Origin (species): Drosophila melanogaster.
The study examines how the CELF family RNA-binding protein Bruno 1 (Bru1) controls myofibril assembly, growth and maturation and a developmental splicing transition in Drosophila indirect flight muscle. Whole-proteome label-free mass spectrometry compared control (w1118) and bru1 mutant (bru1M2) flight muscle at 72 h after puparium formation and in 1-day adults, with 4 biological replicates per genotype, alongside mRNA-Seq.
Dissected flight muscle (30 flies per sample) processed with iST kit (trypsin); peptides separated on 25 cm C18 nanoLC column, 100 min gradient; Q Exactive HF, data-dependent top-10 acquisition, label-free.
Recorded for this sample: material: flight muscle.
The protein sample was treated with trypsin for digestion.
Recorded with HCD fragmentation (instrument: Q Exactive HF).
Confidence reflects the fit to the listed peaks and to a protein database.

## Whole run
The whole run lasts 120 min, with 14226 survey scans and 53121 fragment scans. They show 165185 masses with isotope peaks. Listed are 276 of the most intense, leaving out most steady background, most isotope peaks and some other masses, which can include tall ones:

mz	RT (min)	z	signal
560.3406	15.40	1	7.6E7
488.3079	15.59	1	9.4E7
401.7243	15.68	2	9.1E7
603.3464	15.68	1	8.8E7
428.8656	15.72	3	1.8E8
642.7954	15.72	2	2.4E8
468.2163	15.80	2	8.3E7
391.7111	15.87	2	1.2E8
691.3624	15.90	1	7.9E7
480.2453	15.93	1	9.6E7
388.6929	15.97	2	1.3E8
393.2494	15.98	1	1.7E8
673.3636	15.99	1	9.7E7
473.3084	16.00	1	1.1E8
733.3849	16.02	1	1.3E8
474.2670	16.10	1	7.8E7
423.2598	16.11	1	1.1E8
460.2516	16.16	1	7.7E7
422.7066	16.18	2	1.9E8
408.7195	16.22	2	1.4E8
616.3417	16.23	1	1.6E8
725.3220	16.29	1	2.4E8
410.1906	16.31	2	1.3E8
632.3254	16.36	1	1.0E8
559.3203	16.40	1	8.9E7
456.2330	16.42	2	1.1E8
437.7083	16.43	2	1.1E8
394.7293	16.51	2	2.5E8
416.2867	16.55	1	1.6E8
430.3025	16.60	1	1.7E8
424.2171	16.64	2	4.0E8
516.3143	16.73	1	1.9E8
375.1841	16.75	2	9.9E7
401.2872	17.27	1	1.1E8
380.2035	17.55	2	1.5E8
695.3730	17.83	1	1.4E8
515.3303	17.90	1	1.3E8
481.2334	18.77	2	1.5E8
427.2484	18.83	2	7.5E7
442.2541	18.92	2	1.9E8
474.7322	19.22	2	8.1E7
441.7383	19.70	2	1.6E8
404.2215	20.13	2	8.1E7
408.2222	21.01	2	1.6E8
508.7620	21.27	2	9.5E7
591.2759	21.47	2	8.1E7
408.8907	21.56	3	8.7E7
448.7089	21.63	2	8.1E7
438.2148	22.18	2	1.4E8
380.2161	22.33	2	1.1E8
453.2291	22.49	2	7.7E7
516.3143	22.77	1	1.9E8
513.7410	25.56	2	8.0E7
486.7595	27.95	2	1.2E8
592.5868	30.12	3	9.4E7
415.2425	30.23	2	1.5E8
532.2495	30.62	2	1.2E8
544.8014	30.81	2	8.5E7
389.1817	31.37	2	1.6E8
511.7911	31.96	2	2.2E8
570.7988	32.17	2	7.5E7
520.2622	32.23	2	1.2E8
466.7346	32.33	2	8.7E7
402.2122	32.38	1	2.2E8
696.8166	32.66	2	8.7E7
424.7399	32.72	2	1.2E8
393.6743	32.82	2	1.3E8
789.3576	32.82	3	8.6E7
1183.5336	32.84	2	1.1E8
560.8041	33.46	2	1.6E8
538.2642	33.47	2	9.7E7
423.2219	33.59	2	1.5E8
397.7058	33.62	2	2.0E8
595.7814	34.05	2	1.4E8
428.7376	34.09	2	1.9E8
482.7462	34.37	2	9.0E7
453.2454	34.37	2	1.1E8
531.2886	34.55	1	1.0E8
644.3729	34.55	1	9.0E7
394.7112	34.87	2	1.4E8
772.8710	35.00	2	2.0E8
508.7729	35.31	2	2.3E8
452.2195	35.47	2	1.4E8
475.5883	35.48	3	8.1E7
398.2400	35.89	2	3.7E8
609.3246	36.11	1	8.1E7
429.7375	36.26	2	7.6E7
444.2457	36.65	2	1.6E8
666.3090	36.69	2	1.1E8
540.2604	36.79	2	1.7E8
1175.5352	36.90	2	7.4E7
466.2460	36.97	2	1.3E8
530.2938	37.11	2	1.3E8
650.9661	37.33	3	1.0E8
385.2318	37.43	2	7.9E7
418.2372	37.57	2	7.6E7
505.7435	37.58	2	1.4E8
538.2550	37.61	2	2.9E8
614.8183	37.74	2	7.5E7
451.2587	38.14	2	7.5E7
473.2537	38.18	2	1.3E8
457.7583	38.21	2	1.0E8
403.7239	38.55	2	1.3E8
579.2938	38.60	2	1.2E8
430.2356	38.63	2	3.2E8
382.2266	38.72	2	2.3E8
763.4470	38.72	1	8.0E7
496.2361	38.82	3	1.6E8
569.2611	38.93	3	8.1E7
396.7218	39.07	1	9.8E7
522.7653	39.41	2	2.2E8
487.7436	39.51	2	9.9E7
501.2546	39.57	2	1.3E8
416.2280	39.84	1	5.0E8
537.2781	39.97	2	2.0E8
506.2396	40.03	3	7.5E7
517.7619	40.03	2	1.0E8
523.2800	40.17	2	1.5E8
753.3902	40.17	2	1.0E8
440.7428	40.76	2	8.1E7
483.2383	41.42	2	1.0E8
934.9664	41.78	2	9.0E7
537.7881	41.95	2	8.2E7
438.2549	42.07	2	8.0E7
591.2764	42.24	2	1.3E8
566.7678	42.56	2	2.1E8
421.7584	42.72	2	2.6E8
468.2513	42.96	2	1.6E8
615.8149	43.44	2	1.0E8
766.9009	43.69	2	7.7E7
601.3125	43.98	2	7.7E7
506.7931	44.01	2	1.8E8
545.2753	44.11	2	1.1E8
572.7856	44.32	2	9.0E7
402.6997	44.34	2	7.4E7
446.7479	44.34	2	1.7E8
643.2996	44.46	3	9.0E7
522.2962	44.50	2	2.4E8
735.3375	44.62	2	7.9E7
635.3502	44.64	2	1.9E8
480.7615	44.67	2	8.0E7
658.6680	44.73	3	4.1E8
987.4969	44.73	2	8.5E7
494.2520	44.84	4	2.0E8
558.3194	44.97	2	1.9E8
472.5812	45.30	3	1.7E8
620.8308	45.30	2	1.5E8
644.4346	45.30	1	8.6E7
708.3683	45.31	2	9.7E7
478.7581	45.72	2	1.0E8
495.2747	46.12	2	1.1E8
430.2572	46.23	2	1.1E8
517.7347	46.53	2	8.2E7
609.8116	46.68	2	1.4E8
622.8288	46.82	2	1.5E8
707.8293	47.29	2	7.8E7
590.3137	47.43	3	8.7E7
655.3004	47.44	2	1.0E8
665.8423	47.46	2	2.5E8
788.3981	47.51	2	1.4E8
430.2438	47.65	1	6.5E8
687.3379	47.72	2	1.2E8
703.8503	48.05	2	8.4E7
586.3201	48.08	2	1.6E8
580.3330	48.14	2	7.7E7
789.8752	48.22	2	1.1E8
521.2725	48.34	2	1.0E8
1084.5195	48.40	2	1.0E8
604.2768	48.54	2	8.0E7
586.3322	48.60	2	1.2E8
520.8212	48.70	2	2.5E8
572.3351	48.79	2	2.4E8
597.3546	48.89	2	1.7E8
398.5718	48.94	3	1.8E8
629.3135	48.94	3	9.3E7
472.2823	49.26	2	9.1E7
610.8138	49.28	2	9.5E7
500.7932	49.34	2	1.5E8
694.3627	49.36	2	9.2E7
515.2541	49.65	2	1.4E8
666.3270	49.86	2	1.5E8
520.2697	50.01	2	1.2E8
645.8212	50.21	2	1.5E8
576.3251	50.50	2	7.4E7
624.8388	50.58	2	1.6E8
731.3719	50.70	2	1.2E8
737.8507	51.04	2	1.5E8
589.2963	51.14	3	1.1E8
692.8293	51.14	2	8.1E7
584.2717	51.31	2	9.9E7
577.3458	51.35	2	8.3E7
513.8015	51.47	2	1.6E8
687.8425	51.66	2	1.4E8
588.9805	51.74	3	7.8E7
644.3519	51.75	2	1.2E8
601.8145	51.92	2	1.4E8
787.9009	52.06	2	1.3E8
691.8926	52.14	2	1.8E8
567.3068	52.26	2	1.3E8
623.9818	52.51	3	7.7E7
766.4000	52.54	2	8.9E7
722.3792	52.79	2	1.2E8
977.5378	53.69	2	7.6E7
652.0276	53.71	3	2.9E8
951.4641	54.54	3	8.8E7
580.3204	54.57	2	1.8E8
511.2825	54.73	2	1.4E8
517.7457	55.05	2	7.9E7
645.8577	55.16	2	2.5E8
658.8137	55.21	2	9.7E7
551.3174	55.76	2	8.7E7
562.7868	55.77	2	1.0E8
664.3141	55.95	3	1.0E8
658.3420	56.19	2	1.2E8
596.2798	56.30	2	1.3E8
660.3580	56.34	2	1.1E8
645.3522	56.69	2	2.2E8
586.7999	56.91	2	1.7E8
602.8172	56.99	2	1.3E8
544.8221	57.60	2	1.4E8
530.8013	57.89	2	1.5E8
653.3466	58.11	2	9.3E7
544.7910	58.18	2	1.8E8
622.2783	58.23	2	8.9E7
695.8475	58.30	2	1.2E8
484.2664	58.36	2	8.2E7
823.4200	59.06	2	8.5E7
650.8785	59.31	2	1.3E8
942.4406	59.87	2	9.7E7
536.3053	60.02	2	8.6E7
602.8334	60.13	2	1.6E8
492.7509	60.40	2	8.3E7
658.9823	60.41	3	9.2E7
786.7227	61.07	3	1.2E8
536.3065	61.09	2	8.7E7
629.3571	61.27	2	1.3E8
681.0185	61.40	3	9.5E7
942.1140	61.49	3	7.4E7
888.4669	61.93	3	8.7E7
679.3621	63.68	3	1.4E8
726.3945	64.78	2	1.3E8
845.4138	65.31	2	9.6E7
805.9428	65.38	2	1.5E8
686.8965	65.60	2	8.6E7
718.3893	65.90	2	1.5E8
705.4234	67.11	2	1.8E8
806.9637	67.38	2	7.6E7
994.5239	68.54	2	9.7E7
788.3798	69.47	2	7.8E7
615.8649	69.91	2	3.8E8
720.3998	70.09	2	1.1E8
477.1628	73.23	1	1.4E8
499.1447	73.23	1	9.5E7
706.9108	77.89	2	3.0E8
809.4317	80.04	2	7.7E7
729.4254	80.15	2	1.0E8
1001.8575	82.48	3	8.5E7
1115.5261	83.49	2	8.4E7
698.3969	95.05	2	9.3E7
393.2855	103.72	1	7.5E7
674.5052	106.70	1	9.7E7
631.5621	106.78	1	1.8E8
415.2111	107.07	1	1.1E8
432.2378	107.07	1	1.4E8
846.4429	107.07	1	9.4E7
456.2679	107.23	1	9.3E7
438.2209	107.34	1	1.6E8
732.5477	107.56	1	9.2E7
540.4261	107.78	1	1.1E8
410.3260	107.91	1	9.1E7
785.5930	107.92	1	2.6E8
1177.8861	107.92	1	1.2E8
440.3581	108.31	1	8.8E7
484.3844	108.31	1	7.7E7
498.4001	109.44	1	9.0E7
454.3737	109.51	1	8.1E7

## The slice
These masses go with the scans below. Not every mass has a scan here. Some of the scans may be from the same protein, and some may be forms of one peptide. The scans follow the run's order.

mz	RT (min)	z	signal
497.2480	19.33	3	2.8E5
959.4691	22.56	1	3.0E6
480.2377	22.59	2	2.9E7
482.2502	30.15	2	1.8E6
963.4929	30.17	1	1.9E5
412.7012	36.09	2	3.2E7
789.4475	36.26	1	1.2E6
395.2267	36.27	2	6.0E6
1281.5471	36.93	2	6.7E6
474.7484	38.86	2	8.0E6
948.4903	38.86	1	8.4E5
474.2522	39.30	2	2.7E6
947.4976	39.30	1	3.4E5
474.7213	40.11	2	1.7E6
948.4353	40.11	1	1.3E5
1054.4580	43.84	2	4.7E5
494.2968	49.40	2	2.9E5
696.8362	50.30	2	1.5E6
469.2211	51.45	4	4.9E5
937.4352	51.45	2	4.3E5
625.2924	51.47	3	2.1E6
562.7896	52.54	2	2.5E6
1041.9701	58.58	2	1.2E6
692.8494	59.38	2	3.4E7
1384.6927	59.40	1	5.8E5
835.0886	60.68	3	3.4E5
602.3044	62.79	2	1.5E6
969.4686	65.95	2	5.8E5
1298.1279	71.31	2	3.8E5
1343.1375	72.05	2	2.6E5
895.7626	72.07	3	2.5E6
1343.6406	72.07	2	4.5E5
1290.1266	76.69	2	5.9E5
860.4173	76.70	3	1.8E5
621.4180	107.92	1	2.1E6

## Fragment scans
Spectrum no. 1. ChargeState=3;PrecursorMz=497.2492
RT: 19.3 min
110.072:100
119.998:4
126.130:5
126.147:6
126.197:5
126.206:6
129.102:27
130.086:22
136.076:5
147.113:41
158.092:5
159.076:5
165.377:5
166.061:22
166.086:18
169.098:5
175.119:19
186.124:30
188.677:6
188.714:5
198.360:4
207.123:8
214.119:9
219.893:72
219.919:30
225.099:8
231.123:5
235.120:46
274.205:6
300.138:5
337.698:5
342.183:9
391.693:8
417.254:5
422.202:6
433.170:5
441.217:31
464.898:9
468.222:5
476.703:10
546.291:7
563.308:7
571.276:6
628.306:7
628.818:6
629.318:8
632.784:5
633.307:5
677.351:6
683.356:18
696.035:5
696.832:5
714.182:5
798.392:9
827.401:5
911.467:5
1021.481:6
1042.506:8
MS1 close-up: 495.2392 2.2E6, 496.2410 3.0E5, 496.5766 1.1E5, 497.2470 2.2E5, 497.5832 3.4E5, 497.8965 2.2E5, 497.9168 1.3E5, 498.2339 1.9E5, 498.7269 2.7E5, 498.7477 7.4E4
Possible peptides:
- PHNVMIDHENRK (99%)
Interpreted peaks:
  147.113 y1
  417.254 y3
  546.291 y4
  683.356 y5
  342.183 y5²⁺
  798.392 y6
  911.467 y7
  1042.506 y8
  628.306 y10²⁺
  696.832 y11²⁺
  464.898 y11³⁺
  235.120 b2
  129.102 y1-H2O
  130.086 y1-NH3
  207.123 a2
  110.072 imm(H)

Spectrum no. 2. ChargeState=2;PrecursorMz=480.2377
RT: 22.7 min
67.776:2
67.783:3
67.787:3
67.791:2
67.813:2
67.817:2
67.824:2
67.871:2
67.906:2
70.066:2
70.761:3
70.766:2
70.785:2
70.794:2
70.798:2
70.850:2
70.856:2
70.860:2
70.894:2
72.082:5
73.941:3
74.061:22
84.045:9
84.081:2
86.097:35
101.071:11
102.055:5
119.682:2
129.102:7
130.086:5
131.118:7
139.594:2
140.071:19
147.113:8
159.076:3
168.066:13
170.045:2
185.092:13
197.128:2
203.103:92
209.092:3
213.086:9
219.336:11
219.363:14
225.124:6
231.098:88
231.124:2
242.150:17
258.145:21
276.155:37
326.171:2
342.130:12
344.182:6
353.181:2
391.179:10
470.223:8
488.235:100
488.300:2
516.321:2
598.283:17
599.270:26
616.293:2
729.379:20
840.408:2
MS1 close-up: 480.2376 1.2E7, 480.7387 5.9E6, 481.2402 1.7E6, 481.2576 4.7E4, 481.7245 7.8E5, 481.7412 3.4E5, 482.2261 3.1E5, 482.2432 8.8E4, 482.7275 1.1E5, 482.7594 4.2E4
Possible peptides:
- TEIQPDEK (99%)
Interpreted peaks:
  147.113 y1
  276.155 y2
  391.179 y3
  488.235 y4
  616.293 y5
  729.379 y6
  231.098 b2
  344.182 b3
  129.102 y1-H2O
  130.086 y1-NH3
  258.145 y2-H2O
  470.223 y4-H2O
  598.283 y5-H2O
  599.270 y5-NH3
  840.408 y7-H2O
  213.086 b2-H2O
  326.171 b3-H2O
  74.061 a1
  203.103 a2
  242.150 IQ internal
  342.130 PDE internal
  70.066 imm(P)
  84.045 imm(E-H2O)
  84.081 imm(K-NH3)
  86.097 imm(L/I)
  101.071 imm(Q)
  102.055 imm(E)

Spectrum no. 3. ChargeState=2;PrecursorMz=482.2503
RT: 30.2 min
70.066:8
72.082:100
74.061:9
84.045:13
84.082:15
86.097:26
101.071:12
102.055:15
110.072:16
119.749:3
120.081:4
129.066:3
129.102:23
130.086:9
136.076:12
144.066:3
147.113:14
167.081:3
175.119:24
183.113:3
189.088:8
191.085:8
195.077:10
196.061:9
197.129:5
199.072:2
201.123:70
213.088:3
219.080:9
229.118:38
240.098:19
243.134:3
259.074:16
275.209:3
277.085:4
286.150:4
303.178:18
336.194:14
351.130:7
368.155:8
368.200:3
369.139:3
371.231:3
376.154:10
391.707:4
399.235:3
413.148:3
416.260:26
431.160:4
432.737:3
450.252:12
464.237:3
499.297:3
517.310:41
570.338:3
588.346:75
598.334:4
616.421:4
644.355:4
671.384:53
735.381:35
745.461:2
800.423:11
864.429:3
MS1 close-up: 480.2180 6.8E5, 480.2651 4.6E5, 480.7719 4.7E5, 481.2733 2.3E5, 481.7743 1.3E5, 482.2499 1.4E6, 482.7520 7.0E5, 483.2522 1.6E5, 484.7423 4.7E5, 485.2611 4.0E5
Possible peptides:
- VEM[Oxidation]ATLQR (99%)
Interpreted peaks:
  175.119 y1
  303.178 y2
  416.260 y3
  517.310 y4
  588.346 y5
  735.381 y6
  864.429 y7
  229.118 b2
  376.154 b3
  286.150 y2-NH3
  399.235 y3-NH3
  499.297 y4-H2O
  570.338 y5-H2O
  671.384 y6-CH4SO
  800.423 y7-CH4SO
  201.123 a2
  450.252 parent-CH4SO²⁺
  191.085 M[Oxidation]A-CO internal
  219.080 M[Oxidation]A internal
  259.074 EM[Oxidation]-H2O internal
  277.085 EM[Oxidation] internal
  72.082 imm(V)
  74.061 imm(T)
  84.045 imm(E-H2O)
  86.097 imm(L/I)
  101.071 imm(Q)
  102.055 imm(E)

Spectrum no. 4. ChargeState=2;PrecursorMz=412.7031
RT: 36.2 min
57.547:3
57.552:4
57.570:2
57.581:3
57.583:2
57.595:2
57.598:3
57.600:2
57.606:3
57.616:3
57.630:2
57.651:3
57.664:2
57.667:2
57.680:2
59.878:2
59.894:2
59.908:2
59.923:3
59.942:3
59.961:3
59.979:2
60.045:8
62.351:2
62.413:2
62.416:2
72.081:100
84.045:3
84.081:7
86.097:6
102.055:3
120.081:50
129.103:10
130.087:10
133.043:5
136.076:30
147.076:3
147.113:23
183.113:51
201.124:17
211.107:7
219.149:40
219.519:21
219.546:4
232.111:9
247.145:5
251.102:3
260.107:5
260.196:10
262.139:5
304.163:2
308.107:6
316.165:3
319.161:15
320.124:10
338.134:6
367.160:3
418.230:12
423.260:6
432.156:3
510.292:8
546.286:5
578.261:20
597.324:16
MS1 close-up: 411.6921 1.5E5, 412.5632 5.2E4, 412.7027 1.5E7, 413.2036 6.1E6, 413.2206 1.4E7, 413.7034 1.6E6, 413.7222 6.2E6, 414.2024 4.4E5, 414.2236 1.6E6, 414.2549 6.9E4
Possible peptides:
- VFC[Carbamidomethyl]VGDK (99%)
Interpreted peaks:
  147.113 y1
  262.139 y2
  319.161 y3
  418.230 y4
  578.261 y5
  247.145 b2
  129.103 y1-H2O
  130.087 y1-NH3
  219.149 a2
  232.111 C[Carbamidomethyl]V-CO internal
  260.107 C[Carbamidomethyl]V internal
  308.107 FC[Carbamidomethyl] internal
  432.156 C[Carbamidomethyl]VGD internal
  72.081 imm(V)
  84.081 imm(K-NH3)
  120.081 imm(F)
  133.043 imm(C(cam))

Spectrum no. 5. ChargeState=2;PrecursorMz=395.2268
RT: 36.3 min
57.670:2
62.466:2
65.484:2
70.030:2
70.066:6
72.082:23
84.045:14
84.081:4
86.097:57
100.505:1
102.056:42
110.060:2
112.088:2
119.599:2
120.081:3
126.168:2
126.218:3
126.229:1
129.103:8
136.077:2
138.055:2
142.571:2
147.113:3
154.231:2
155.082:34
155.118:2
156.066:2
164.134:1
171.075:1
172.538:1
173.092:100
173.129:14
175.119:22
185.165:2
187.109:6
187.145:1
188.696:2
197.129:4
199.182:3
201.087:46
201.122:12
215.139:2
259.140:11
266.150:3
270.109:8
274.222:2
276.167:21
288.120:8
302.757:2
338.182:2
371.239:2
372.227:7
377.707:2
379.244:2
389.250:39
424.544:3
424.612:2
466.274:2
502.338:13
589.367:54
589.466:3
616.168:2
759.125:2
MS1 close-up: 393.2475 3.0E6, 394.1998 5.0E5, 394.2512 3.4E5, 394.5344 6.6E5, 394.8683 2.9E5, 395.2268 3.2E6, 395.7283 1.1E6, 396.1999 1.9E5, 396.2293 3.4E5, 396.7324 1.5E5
Possible peptides:
- AESLLTR (99%)
Interpreted peaks:
  175.119 y1
  276.167 y2
  389.250 y3
  502.338 y4
  589.367 y5
  201.087 b2
  288.120 b3
  259.140 y2-NH3
  371.239 y3-H2O
  372.227 y3-NH3
  270.109 b3-H2O
  173.092 a2
  173.129 SL-CO internal
  187.145 LT-CO internal
  197.129 LT-H2O internal
  201.122 SL internal
  215.139 LT internal
  84.045 imm(E-H2O)
  86.097 imm(L/I)
  102.056 imm(E)
  112.088 imm(R-NH3)

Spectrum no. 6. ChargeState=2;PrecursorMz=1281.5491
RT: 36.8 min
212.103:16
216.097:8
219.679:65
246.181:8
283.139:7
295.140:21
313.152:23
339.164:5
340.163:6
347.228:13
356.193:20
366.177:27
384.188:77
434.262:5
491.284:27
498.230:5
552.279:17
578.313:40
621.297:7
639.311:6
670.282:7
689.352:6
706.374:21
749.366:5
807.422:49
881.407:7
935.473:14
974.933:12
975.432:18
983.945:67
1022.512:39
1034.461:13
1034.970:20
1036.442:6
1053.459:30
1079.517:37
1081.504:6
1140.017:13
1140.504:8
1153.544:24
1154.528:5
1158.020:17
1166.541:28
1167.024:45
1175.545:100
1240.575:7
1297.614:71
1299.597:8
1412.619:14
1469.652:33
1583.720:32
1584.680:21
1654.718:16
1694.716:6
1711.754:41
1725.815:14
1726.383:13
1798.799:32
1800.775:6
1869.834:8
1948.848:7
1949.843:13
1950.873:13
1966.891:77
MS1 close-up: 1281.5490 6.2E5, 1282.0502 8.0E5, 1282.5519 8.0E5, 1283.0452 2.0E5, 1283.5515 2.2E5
Possible peptides: unassigned

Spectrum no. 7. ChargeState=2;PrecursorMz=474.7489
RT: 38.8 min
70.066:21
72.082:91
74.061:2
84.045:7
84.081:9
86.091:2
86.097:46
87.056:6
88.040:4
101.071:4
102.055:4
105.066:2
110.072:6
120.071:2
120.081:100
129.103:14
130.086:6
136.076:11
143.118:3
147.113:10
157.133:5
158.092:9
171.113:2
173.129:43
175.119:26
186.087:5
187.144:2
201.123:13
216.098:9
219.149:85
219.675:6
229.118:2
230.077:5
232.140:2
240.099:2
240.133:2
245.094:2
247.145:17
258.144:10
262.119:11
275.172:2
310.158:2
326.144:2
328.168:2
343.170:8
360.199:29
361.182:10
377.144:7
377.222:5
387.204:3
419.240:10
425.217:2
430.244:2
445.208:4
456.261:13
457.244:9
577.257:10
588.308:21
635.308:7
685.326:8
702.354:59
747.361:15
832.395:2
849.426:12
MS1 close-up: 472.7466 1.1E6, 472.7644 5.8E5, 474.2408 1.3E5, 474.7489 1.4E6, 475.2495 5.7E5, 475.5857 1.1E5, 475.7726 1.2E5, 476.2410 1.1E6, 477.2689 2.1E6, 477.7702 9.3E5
Possible peptides:
- VFNDIGQR (99%)
Interpreted peaks:
  175.119 y1
  360.199 y3
  588.308 y5
  702.354 y6
  849.426 y7
  425.217 y7²⁺
  247.145 b2
  361.182 b3
  158.092 y1-NH3
  343.170 y3-NH3
  456.261 y4-NH3
  685.326 y6-NH3
  832.395 y7-NH3
  219.149 a2
  143.118 IG-CO internal
  171.113 IG internal
  186.087 GQ internal
  201.123 DI-CO internal
  229.118 DI internal
  230.077 ND internal
  262.119 FN internal
  377.144 FND internal
  72.082 imm(V)
  84.045 imm(Q-NH3)
  86.097 imm(L/I)
  87.056 imm(N)
  88.040 imm(D)
  101.071 imm(Q)
  120.081 imm(F)

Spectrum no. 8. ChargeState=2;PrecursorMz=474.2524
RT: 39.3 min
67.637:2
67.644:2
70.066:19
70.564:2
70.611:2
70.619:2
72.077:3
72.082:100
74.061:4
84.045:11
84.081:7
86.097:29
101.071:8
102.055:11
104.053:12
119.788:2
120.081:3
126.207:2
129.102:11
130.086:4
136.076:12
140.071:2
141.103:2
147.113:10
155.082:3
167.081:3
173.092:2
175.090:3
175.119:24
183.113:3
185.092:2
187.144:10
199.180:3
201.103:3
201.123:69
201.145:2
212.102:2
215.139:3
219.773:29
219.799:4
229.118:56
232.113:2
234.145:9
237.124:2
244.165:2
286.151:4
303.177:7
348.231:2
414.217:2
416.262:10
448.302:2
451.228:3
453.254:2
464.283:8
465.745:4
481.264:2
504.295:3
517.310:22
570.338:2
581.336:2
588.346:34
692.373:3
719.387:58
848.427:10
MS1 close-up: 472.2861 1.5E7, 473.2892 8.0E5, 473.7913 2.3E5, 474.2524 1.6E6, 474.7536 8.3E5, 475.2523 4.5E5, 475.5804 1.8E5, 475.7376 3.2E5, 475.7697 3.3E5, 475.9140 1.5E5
Compared with scan 3, this peptide measures about 16.00 Da lighter. Shared peaks include that scan's b2, y1, y2, y3, y4 and y5. Shifted by that mass: that scan's y6 to 719.387, y7 to 848.427.
Possible peptides:
- VEMATLQR (99%)
Interpreted peaks:
  175.119 y1
  303.177 y2
  416.262 y3
  517.310 y4
  588.346 y5
  719.387 y6
  848.427 y7
  229.118 b2
  286.151 y2-NH3
  570.338 y5-H2O
  201.123 a2
  155.082 AT-H2O internal
  173.092 AT internal
  187.144 TL-CO internal
  215.139 TL internal
  72.082 imm(V)
  74.061 imm(T)
  84.045 imm(E-H2O)
  86.097 imm(L/I)
  101.071 imm(Q)
  102.055 imm(E)
  104.053 imm(M)

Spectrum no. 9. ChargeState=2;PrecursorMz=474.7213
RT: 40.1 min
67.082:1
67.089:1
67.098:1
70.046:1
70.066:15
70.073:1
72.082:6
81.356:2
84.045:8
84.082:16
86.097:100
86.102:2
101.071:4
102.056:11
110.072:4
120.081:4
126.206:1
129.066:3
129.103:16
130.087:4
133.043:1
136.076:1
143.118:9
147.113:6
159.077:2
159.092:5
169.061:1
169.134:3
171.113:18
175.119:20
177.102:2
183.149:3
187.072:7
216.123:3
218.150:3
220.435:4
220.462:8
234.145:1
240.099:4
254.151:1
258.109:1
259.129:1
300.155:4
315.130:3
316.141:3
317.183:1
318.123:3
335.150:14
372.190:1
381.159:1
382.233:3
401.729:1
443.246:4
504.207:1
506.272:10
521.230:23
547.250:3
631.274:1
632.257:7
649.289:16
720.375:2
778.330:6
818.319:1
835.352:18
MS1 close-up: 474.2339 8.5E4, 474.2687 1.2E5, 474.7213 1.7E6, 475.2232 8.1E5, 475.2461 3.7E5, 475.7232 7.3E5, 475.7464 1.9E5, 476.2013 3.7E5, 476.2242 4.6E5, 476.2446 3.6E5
Possible peptides:
- LGEQWC[Carbamidomethyl]R (99%)
Interpreted peaks:
  175.119 y1
  335.150 y2
  521.230 y3
  649.289 y4
  778.330 y5
  835.352 y6
  171.113 b2
  300.155 b3
  318.123 y2-NH3
  504.207 y3-NH3
  631.274 y4-H2O
  632.257 y4-NH3
  381.159 y5-NH3²⁺
  818.319 y6-NH3
  143.118 a2
  159.077 GE-CO internal
  169.061 GE-H2O internal
  187.072 GE internal
  240.099 EQ-H2O internal
  258.109 EQ internal
  315.130 GEQ internal
  84.045 imm(E-H2O)
  86.097 imm(L/I)
  101.071 imm(Q)
  102.056 imm(E)
  133.043 imm(C(cam))
  159.092 imm(W)

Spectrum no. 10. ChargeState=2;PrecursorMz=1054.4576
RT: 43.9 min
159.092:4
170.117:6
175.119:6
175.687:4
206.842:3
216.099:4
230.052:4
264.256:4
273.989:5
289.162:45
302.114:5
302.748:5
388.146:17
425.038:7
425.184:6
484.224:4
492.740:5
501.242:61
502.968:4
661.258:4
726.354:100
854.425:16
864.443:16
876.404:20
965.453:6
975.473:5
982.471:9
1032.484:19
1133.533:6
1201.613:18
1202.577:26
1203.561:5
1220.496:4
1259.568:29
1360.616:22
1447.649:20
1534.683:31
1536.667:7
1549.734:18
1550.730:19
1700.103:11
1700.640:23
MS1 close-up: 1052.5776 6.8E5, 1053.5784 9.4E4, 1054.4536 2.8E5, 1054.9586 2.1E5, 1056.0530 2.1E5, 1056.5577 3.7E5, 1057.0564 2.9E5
Possible peptides:
- NTGDWSSTGGYQQPQPDNR (99%)
Interpreted peaks:
  175.119 y1
  289.162 y2
  501.242 y4
  726.354 y6
  854.425 y7
  982.471 y8
  1259.568 y11
  1360.616 y12
  1447.649 y13
  1534.683 y14
  216.099 b2
  388.146 b4
  661.258 b6
  484.224 y4-NH3
  965.453 y8-NH3
  302.114 DW internal
  159.092 imm(W)

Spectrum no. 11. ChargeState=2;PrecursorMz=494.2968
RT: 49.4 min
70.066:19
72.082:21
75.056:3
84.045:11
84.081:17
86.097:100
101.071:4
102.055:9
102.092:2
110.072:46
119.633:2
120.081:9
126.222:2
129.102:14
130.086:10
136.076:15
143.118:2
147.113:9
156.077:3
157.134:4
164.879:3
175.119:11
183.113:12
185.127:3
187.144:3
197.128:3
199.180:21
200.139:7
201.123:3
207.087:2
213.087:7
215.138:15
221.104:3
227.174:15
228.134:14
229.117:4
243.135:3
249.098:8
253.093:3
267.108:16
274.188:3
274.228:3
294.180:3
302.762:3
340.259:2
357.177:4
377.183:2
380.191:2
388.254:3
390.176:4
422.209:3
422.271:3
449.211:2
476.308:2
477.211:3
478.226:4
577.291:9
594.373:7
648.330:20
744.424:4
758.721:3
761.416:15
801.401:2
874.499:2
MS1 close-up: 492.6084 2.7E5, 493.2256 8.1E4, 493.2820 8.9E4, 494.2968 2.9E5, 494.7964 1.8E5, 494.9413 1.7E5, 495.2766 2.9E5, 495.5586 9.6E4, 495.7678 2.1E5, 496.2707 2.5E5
Possible peptides:
- LLIAVTSDR (99%)
Interpreted peaks:
  175.119 y1
  478.226 y4
  577.291 y5
  648.330 y6
  761.416 y7
  874.499 y8
  227.174 b2
  340.259 b3
  199.180 a2
  72.082 imm(V)
  86.097 imm(L/I)

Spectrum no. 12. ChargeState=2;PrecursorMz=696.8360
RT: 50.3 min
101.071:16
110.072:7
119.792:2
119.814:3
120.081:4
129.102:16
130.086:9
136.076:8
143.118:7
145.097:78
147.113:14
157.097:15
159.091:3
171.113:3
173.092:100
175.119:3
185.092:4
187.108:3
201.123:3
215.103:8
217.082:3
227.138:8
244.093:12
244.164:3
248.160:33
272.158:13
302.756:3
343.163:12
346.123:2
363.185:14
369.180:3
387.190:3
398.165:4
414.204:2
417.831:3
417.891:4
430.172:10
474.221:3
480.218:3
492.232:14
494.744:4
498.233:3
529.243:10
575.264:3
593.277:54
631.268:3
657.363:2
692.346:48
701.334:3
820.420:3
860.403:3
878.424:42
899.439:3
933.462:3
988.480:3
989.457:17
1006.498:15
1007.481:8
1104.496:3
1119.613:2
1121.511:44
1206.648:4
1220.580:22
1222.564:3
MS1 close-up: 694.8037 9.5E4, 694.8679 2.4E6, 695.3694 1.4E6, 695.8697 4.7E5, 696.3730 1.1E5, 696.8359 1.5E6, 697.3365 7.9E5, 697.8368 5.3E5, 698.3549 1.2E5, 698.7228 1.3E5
Possible peptides:
- TAVDQWVTEDTK (99%)
Interpreted peaks:
  147.113 y1
  248.160 y2
  363.185 y3
  492.232 y4
  593.277 y5
  692.346 y6
  878.424 y7
  1121.511 y9
  1220.580 y10
  173.092 b2
  272.158 b3
  387.190 b4
  129.102 y1-H2O
  130.086 y1-NH3
  474.221 y4-H2O
  575.264 y5-H2O
  988.480 y8-H2O
  989.457 y8-NH3
  494.744 y8-H2O²⁺
  369.180 b4-H2O
  145.097 a2
  244.164 a3
  143.118 AV-CO internal
  171.113 AV internal
  187.108 VD-CO internal
  201.123 VT internal
  215.103 VD internal
  217.082 DT internal
  244.093 DQ internal
  343.163 VDQ internal
  346.123 TED internal
  430.172 DQW internal
  529.243 VDQW internal
  101.071 imm(Q)
  159.091 imm(W)

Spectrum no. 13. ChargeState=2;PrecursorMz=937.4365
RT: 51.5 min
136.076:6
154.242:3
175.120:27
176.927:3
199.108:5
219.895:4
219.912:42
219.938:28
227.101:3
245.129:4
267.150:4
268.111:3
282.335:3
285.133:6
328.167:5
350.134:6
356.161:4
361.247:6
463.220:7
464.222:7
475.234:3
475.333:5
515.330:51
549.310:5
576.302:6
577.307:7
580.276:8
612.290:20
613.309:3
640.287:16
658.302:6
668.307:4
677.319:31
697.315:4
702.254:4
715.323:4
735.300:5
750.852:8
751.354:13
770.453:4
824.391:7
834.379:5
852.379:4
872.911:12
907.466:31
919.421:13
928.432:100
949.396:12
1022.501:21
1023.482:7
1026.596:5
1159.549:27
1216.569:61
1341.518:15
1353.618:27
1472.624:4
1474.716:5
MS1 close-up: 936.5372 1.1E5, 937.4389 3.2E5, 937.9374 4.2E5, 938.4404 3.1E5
Possible peptides:
- EPFFHGHDNYDQLVR (99%)
Interpreted peaks:
  175.120 y1
  515.330 y4
  907.466 y7
  1022.501 y8
  1159.549 y9
  580.276 y9²⁺
  1216.569 y10
  1353.618 y11
  677.319 y11²⁺
  750.852 y12²⁺
  824.391 y13²⁺
  872.911 y14²⁺
  227.101 b2
  658.302 b5
  715.323 b6
  852.379 b7
  668.307 y11-H2O²⁺
  356.161 b3-H2O
  640.287 b5-H2O
  697.315 b6-H2O
  834.379 b7-H2O
  949.396 b8-H2O
  1341.518 b11-H2O
  735.300 b12-H2O²⁺
  199.108 a2
  928.432 parent-H2O²⁺
  245.129 PF internal
  285.133 FH internal
  136.076 imm(Y)
  751.354 y12²⁺ 13C

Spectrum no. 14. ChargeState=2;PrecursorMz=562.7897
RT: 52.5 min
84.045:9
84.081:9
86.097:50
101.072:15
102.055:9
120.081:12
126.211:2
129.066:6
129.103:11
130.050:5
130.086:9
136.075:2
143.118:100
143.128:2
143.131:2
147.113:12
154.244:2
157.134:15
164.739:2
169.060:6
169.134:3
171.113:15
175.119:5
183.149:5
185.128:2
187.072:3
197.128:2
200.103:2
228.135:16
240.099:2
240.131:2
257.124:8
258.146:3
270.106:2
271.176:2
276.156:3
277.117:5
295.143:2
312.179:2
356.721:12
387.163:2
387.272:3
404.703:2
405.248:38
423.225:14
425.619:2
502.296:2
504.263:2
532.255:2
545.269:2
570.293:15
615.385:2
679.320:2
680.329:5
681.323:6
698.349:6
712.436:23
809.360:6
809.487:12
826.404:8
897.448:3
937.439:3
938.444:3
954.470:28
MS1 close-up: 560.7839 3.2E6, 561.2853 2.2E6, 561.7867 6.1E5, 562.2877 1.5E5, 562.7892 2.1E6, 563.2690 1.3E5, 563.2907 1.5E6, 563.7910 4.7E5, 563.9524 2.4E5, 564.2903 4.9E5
Possible peptides:
- GIGAQQFFEK (99%)
Interpreted peaks:
  147.113 y1
  276.156 y2
  423.225 y3
  570.293 y4
  698.349 y5
  826.404 y6
  897.448 y7
  954.470 y8
  171.113 b2
  228.135 b3
  129.103 y1-H2O
  130.086 y1-NH3
  258.146 y2-H2O
  681.323 y5-NH3
  404.703 y6-H2O²⁺
  937.439 y8-NH3
  143.118 a2
  129.066 GA internal
  200.103 AQ internal
  257.124 QQ internal
  277.117 FE internal
  295.143 FF internal
  84.045 imm(E-H2O)
  84.081 imm(K-NH3)
  86.097 imm(L/I)
  101.072 imm(Q)
  102.055 imm(E)
  120.081 imm(F)
  938.444 y8-NH3 13C

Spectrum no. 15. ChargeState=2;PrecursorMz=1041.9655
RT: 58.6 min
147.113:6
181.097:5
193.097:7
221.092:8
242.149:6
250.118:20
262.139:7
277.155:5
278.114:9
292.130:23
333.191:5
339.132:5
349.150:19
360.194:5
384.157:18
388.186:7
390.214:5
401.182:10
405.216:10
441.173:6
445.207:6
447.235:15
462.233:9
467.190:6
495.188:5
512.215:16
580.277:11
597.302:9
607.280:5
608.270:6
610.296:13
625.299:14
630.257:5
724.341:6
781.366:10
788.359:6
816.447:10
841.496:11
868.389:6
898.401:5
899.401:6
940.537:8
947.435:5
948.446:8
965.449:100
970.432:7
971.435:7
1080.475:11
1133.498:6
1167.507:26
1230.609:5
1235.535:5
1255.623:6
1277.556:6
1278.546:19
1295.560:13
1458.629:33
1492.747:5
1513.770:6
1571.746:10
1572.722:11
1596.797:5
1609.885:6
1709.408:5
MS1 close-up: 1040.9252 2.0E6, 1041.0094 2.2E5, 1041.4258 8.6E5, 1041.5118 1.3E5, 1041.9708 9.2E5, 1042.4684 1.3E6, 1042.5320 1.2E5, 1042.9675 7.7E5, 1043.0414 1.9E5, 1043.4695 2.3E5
Possible peptides:
- YGYQLYQSDPSGNYGGWK (99%)
Interpreted peaks:
  147.113 y1
  333.191 y2
  390.214 y3
  447.235 y4
  610.296 y5
  724.341 y6
  781.366 y7
  868.389 y8
  965.449 y9
  1080.475 y10
  1167.507 y11
  1295.560 y12
  1458.629 y13
  221.092 b2
  384.157 b3
  512.215 b4
  625.299 b5
  788.359 b6
  947.435 y9-H2O
  1277.556 y12-H2O
  1278.546 y12-NH3
  495.188 b4-NH3
  608.270 b5-NH3
  898.401 b7-H2O
  899.401 b7-NH3
  193.097 a2
  597.302 a5
  242.149 QL internal
  250.118 NY-CO internal
  277.155 LY internal
  278.114 NY internal
  292.130 YQ internal
  349.150 GYQ internal
  405.216 YQL internal
  462.233 GYQL internal

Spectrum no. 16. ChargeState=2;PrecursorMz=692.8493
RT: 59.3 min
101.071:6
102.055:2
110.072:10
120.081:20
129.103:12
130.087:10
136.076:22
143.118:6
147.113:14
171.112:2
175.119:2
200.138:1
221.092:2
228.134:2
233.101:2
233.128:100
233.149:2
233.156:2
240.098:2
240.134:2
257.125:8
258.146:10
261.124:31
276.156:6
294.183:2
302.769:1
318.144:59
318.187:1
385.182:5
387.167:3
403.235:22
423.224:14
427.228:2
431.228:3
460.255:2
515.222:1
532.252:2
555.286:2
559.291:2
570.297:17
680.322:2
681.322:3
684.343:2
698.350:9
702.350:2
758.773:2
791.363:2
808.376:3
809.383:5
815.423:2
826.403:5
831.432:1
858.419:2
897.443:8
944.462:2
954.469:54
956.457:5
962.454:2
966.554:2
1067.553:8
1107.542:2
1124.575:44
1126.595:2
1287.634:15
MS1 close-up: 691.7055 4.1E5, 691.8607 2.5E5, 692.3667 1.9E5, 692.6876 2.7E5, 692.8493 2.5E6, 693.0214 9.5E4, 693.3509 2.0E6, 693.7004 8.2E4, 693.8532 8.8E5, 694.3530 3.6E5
Against scan 14, the neutral mass is about 260.12 Da heavier. The peaks in common include that scan's y1, y2, y3, y4, y5, y6, y7 and y8. Moved by the same mass: that scan's b2 to 431.228 (b4 here).
Possible peptides:
- PYGIGAQQFFEK (99%)
Interpreted peaks:
  147.113 y1
  276.156 y2
  423.224 y3
  570.297 y4
  698.350 y5
  826.403 y6
  897.443 y7
  954.469 y8
  1067.553 y9
  1124.575 y10
  1287.634 y11
  261.124 b2
  318.144 b3
  431.228 b4
  559.291 b6
  129.103 y1-H2O
  130.087 y1-NH3
  258.146 y2-H2O
  681.322 y5-NH3
  809.383 y6-NH3
  1107.542 y10-NH3
  944.462 b9-H2O
  233.128 a2
  403.235 a4
  684.343 parent-NH3²⁺
  143.118 GI-CO internal
  171.112 GI internal
  221.092 YG internal
  228.134 GIG internal
  257.125 QQ internal
  385.182 GAQQ internal
  101.071 imm(Q)
  102.055 imm(E)
  120.081 imm(F)
  136.076 imm(Y)

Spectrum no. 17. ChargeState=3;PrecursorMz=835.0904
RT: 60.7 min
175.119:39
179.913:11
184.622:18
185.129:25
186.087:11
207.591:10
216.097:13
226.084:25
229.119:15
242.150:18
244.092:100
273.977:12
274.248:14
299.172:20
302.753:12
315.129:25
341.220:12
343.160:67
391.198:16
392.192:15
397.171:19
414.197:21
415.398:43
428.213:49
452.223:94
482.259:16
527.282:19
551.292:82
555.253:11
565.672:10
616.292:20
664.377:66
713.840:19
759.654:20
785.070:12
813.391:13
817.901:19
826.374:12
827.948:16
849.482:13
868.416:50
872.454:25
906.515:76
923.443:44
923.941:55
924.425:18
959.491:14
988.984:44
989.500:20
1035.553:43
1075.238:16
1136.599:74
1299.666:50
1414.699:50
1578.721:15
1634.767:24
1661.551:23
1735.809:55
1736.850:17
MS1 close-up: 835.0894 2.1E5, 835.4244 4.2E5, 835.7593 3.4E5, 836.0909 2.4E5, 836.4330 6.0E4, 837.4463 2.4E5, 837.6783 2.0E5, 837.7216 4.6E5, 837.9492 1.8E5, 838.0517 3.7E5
Possible peptides:
- IANEVLQTGYDYTEGK[Carbamidomethyl]IVYNR (90%)
Interpreted peaks:
  175.119 y1
  452.223 y3
  551.292 y4
  664.377 y5
  849.482 y6
  906.515 y7
  1035.553 y8
  1136.599 y9
  1299.666 y10
  1414.699 y11
  1634.767 y13
  817.901 y13²⁺
  1735.809 y14
  868.416 y14²⁺
  988.984 y16²⁺
  185.129 b2
  299.172 b3
  428.213 b4
  527.282 b5
  923.443 y15-H2O²⁺
  923.941 y15-NH3²⁺
  186.087 AN internal
  216.097 NE-CO internal
  226.084 NE-H2O internal
  229.119 EV internal
  242.150 LQ internal
  244.092 NE internal
  315.129 ANE internal
  341.220 VLQ internal
  343.160 NEV internal
  414.197 ANEV internal

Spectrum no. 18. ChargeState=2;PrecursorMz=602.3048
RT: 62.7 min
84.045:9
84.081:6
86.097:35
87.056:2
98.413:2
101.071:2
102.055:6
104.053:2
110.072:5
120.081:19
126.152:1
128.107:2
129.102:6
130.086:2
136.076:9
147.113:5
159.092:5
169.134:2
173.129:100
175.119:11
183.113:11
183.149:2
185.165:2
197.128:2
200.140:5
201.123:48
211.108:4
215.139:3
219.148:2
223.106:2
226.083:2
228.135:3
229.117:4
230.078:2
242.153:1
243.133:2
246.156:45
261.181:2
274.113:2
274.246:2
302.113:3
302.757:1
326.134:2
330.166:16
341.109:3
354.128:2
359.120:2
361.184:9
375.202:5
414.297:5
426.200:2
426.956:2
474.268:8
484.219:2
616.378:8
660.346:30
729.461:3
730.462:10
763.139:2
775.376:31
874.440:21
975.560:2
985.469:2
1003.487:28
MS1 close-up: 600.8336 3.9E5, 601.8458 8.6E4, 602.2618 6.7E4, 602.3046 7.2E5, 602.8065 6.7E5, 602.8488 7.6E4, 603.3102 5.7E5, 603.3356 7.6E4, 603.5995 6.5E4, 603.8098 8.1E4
Possible peptides:
- SLEVDWLDAR (99%)
Interpreted peaks:
  175.119 y1
  246.156 y2
  361.184 y3
  474.268 y4
  660.346 y5
  775.376 y6
  874.440 y7
  1003.487 y8
  201.123 b2
  330.166 b3
  985.469 y8-H2O
  183.113 b2-H2O
  173.129 a2
  211.108 EV-H2O internal
  215.139 LE-CO internal
  229.117 EV internal
  243.133 LE internal
  302.113 DW internal
  84.045 imm(E-H2O)
  86.097 imm(L/I)
  102.055 imm(E)
  159.092 imm(W)

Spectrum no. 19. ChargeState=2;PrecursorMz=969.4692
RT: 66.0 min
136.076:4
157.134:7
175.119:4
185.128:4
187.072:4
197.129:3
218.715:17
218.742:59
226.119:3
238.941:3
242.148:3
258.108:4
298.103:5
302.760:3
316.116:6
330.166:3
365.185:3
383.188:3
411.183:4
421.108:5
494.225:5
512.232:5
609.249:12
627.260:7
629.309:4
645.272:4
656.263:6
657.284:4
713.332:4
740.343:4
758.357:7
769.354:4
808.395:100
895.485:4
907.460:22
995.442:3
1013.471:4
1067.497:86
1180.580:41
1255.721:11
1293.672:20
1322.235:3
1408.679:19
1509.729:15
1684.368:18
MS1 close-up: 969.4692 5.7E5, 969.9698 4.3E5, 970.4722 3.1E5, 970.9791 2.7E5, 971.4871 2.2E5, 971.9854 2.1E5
Possible peptides:
- EGELTDLIC[Carbamidomethyl]VPSSYQAR (99%)
Interpreted peaks:
  175.119 y1
  808.395 y7
  907.460 y8
  1067.497 y9
  1180.580 y10
  1293.672 y11
  1408.679 y12
  1509.729 y13
  187.072 b2
  316.116 b3
  645.272 b6
  758.357 b7
  298.103 b3-H2O
  411.183 b4-H2O
  512.232 b5-H2O
  627.260 b6-H2O
  740.343 b7-H2O
  1013.471 b9-H2O
  197.129 VP internal
  330.166 LTD internal
  136.076 imm(Y)

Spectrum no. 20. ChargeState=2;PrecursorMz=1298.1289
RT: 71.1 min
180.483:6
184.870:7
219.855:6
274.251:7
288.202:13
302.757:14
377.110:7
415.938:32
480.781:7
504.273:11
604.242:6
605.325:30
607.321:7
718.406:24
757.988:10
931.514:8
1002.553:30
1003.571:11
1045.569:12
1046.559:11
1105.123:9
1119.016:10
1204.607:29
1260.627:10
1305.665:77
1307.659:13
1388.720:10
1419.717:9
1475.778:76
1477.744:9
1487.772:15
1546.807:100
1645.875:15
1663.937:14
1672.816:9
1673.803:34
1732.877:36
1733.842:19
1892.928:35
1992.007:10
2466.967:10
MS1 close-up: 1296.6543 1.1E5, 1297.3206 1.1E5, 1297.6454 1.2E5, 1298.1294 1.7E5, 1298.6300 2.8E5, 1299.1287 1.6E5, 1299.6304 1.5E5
Possible peptides:
- LNDNM[Oxidation]VC[Carbamidomethyl]SVAGITSDANVLTSELR (99%)
Interpreted peaks:
  288.202 y2
  504.273 y4
  605.325 y5
  718.406 y6
  931.514 y8
  1002.553 y9
  1204.607 y11
  1305.665 y12
  1475.778 y14
  1546.807 y15
  1645.875 y16
  1732.877 y17
  1892.928 y18
  1992.007 y19
  604.242 b5
  377.110 DNM[Oxidation] internal

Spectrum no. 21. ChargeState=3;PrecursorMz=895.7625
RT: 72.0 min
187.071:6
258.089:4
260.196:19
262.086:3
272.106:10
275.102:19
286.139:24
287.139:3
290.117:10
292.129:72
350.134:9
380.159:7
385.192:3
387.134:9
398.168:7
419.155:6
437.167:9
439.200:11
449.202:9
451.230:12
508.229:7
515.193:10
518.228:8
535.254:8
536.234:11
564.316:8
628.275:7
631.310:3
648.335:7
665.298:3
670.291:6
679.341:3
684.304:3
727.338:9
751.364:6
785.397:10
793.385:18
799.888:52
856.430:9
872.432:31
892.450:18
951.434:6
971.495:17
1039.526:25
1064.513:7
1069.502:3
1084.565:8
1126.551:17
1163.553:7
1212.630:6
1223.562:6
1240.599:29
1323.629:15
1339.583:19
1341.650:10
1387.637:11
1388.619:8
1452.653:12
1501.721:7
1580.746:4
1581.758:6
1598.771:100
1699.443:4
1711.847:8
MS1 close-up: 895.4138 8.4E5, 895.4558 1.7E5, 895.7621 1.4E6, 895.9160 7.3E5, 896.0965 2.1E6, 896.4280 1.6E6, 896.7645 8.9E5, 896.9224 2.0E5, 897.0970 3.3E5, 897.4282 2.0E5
Possible peptides:
- YQFSYGEVIPC[Carbamidomethyl]EQLVSHLC[Carbamidomethyl]DIK (99%)
Interpreted peaks:
  260.196 y2
  535.254 y4
  648.335 y5
  785.397 y6
  872.432 y7
  971.495 y8
  1084.565 y9
  1212.630 y10
  1501.721 y12
  751.364 y12²⁺
  1598.771 y13
  799.888 y13²⁺
  1711.847 y14
  856.430 y14²⁺
  292.129 b2
  439.200 b3
  518.228 y4-NH3
  631.310 y5-NH3
  1580.746 y13-H2O
  1581.758 y13-NH3
  275.102 b2-NH3
  1069.502 b9-H2O
  187.071 GE internal
  258.089 PC[Carbamidomethyl] internal
  286.139 GEV internal
  350.134 YGE internal
  380.159 FSY-H2O internal
  387.134 PC[Carbamidomethyl]E internal
  398.168 FSY internal
  437.167 SYGE internal
  449.202 YGEV internal
  515.193 PC[Carbamidomethyl]EQ internal
  628.275 PC[Carbamidomethyl]EQL internal
Likely co-fragmented peptide: AMSIM[Oxidation]NSFVNDIFER (2+, m/z 895.42): b3 290.117, y3 451.230, y4 564.316, y5 679.341, y6 793.385, y7 892.450, y8 1039.526, y9 1126.551, y10 1240.599, y11 1387.637

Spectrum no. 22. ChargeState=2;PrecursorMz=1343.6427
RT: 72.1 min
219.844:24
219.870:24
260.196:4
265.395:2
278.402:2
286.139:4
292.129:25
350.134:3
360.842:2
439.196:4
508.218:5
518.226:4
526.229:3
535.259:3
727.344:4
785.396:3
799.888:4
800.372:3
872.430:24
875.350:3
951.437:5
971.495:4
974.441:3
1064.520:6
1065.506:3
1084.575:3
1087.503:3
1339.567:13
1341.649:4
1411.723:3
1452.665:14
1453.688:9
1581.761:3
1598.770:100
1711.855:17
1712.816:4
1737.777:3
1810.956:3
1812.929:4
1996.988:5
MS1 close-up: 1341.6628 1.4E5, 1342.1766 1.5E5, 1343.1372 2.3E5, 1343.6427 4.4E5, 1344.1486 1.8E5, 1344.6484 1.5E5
Possible peptides:
- YQFSYGEVIPC[Carbamidomethyl]EQLVSHLC[Carbamidomethyl]DIK isolated at M+1 (99%)
Interpreted peaks:
  260.196 y2
  535.259 y4
  785.396 y6
  872.430 y7
  971.495 y8
  1084.575 y9
  1598.770 y13
  799.888 y13²⁺
  1711.855 y14
  1996.988 y17
  292.129 b2
  439.196 b3
  526.229 b4
  875.350 b7
  974.441 b8
  1087.503 b9
  518.226 y4-NH3
  1581.761 y13-NH3
  508.218 b4-H2O
  286.139 GEV internal
  350.134 YGE internal
  727.344 PC[Carbamidomethyl]EQLV internal

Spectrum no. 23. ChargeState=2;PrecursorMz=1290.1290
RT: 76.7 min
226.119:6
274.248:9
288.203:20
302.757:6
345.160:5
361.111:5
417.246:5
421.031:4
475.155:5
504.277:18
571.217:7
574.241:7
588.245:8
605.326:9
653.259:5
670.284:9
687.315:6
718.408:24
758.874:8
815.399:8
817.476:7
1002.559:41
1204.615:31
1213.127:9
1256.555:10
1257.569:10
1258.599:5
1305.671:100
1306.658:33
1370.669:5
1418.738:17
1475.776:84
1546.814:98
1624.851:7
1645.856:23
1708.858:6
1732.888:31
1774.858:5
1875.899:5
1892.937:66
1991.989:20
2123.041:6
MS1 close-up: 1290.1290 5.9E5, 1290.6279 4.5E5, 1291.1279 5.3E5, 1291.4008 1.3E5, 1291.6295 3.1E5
Compared with scan 20, this peptide measures about 16.00 Da lighter. The peaks in common include that scan's y11, y12, y14, y15, y16, y17, y18 and y19. Moved by the same mass: that scan's b5 to 588.245.
Possible peptides:
- LNDNMVC[Carbamidomethyl]SVAGITSDANVLTSELR (99%)
Interpreted peaks:
  288.203 y2
  417.246 y3
  504.277 y4
  605.326 y5
  718.408 y6
  817.476 y7
  1002.559 y9
  1204.615 y11
  1305.671 y12
  1418.738 y13
  1475.776 y14
  1546.814 y15
  1645.856 y16
  1732.888 y17
  1892.937 y18
  1991.989 y19
  2123.041 y20
  588.245 b5
  687.315 b6
  1875.899 y18-NH3
  571.217 b5-NH3
  670.284 b6-NH3
  1256.555 b12-H2O
  1257.569 b12-NH3
  345.160 NMV internal

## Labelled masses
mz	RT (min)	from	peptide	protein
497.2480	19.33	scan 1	PHNVMIDHENRK	CkIIalpha
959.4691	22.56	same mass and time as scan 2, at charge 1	TEIQPDEK	ATPsyngamma
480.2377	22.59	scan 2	TEIQPDEK	ATPsyngamma
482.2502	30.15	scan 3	VEM[Oxidation]ATLQR	Prosalpha3
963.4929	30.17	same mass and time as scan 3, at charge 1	VEM[Oxidation]ATLQR	Prosalpha3
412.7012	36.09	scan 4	VFC[Carbamidomethyl]VGDK	ATPsyngamma
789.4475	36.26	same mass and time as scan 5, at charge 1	AESLLTR	Fundc1
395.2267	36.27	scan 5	AESLLTR	Fundc1
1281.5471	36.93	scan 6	unassigned	-
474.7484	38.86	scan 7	VFNDIGQR	Fundc1
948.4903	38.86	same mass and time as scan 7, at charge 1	VFNDIGQR	Fundc1
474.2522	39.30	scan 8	VEMATLQR	Prosalpha3
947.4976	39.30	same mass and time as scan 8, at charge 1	VEMATLQR	Prosalpha3
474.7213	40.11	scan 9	LGEQWC[Carbamidomethyl]R	ribose-5-phosphate isomerase (A9UNB7)
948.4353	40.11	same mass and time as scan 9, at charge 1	LGEQWC[Carbamidomethyl]R	ribose-5-phosphate isomerase (A9UNB7)
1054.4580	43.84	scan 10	NTGDWSSTGGYQQPQPDNR	RE43931p (Q9VM07)
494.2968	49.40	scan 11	LLIAVTSDR	ATPsyngamma
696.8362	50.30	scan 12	TAVDQWVTEDTK	ribose-5-phosphate isomerase (A9UNB7)
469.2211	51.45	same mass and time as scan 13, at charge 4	EPFFHGHDNYDQLVR	CkIIalpha
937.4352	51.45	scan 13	EPFFHGHDNYDQLVR	CkIIalpha
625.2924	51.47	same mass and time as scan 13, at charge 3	EPFFHGHDNYDQLVR	CkIIalpha
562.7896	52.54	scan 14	GIGAQQFFEK	ATPsyngamma
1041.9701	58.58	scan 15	YGYQLYQSDPSGNYGGWK	Prosalpha3
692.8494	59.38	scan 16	PYGIGAQQFFEK	ATPsyngamma
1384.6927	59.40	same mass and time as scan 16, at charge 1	PYGIGAQQFFEK	ATPsyngamma
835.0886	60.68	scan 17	IANEVLQTGYDYTEGK[Carbamidomethyl]IVYNR	ATPsyngamma
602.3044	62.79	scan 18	SLEVDWLDAR	RE43931p (Q9VM07)
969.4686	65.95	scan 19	EGELTDLIC[Carbamidomethyl]VPSSYQAR	ribose-5-phosphate isomerase (A9UNB7)
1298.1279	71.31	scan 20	LNDNM[Oxidation]VC[Carbamidomethyl]SVAGITSDANVLTSELR	Prosalpha3
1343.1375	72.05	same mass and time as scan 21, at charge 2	YQFSYGEVIPC[Carbamidomethyl]EQLVSHLC[Carbamidomethyl]DIK	Prosalpha3
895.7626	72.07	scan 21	YQFSYGEVIPC[Carbamidomethyl]EQLVSHLC[Carbamidomethyl]DIK	Prosalpha3
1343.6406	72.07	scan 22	YQFSYGEVIPC[Carbamidomethyl]EQLVSHLC[Carbamidomethyl]DIK isolated at M+1	Prosalpha3
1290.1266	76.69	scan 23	LNDNMVC[Carbamidomethyl]SVAGITSDANVLTSELR	Prosalpha3
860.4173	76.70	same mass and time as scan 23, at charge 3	LNDNMVC[Carbamidomethyl]SVAGITSDANVLTSELR	Prosalpha3
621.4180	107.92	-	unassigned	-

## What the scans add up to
- Scans 1 and 13: 2 peptides of Casein kinase II subunit alpha (CkIIalpha, P08181). These scans cover residues 157-168 and 228-242 of its 336 residues.
- Scans 2, 4, 11, 14, 16 and 17: 6 peptides of ATP synthase subunit gamma, mitochondrial (ATPsyngamma, O01666). These scans cover residues 69-88, 94-102, 129-135 and 168-188 of its 297 residues.
- Scans 3, 8, 15, 20, 21, 22 and 23: 4 peptides of Proteasome subunit alpha type-4 (Prosalpha3, P18053). These scans cover residues 68-91, 97-118, 143-160 and 214-221 of its 264 residues.
- Scans 5 and 7: 2 peptides of RE45833p (Fundc1, Q9VL16). These scans cover residues 11-18 and 108-114 of its 156 residues.
- Scans 9, 12 and 19: 3 peptides of ribose-5-phosphate isomerase (CG30410, A9UNB7). These scans cover residues 55-66, 90-106 and 175-181 of its 280 residues.
- Scans 10 and 18: 2 peptides of RE43931p (Dmel\CG6055, Q9VM07). These scans cover residues 61-70 and 145-163 of its 219 residues.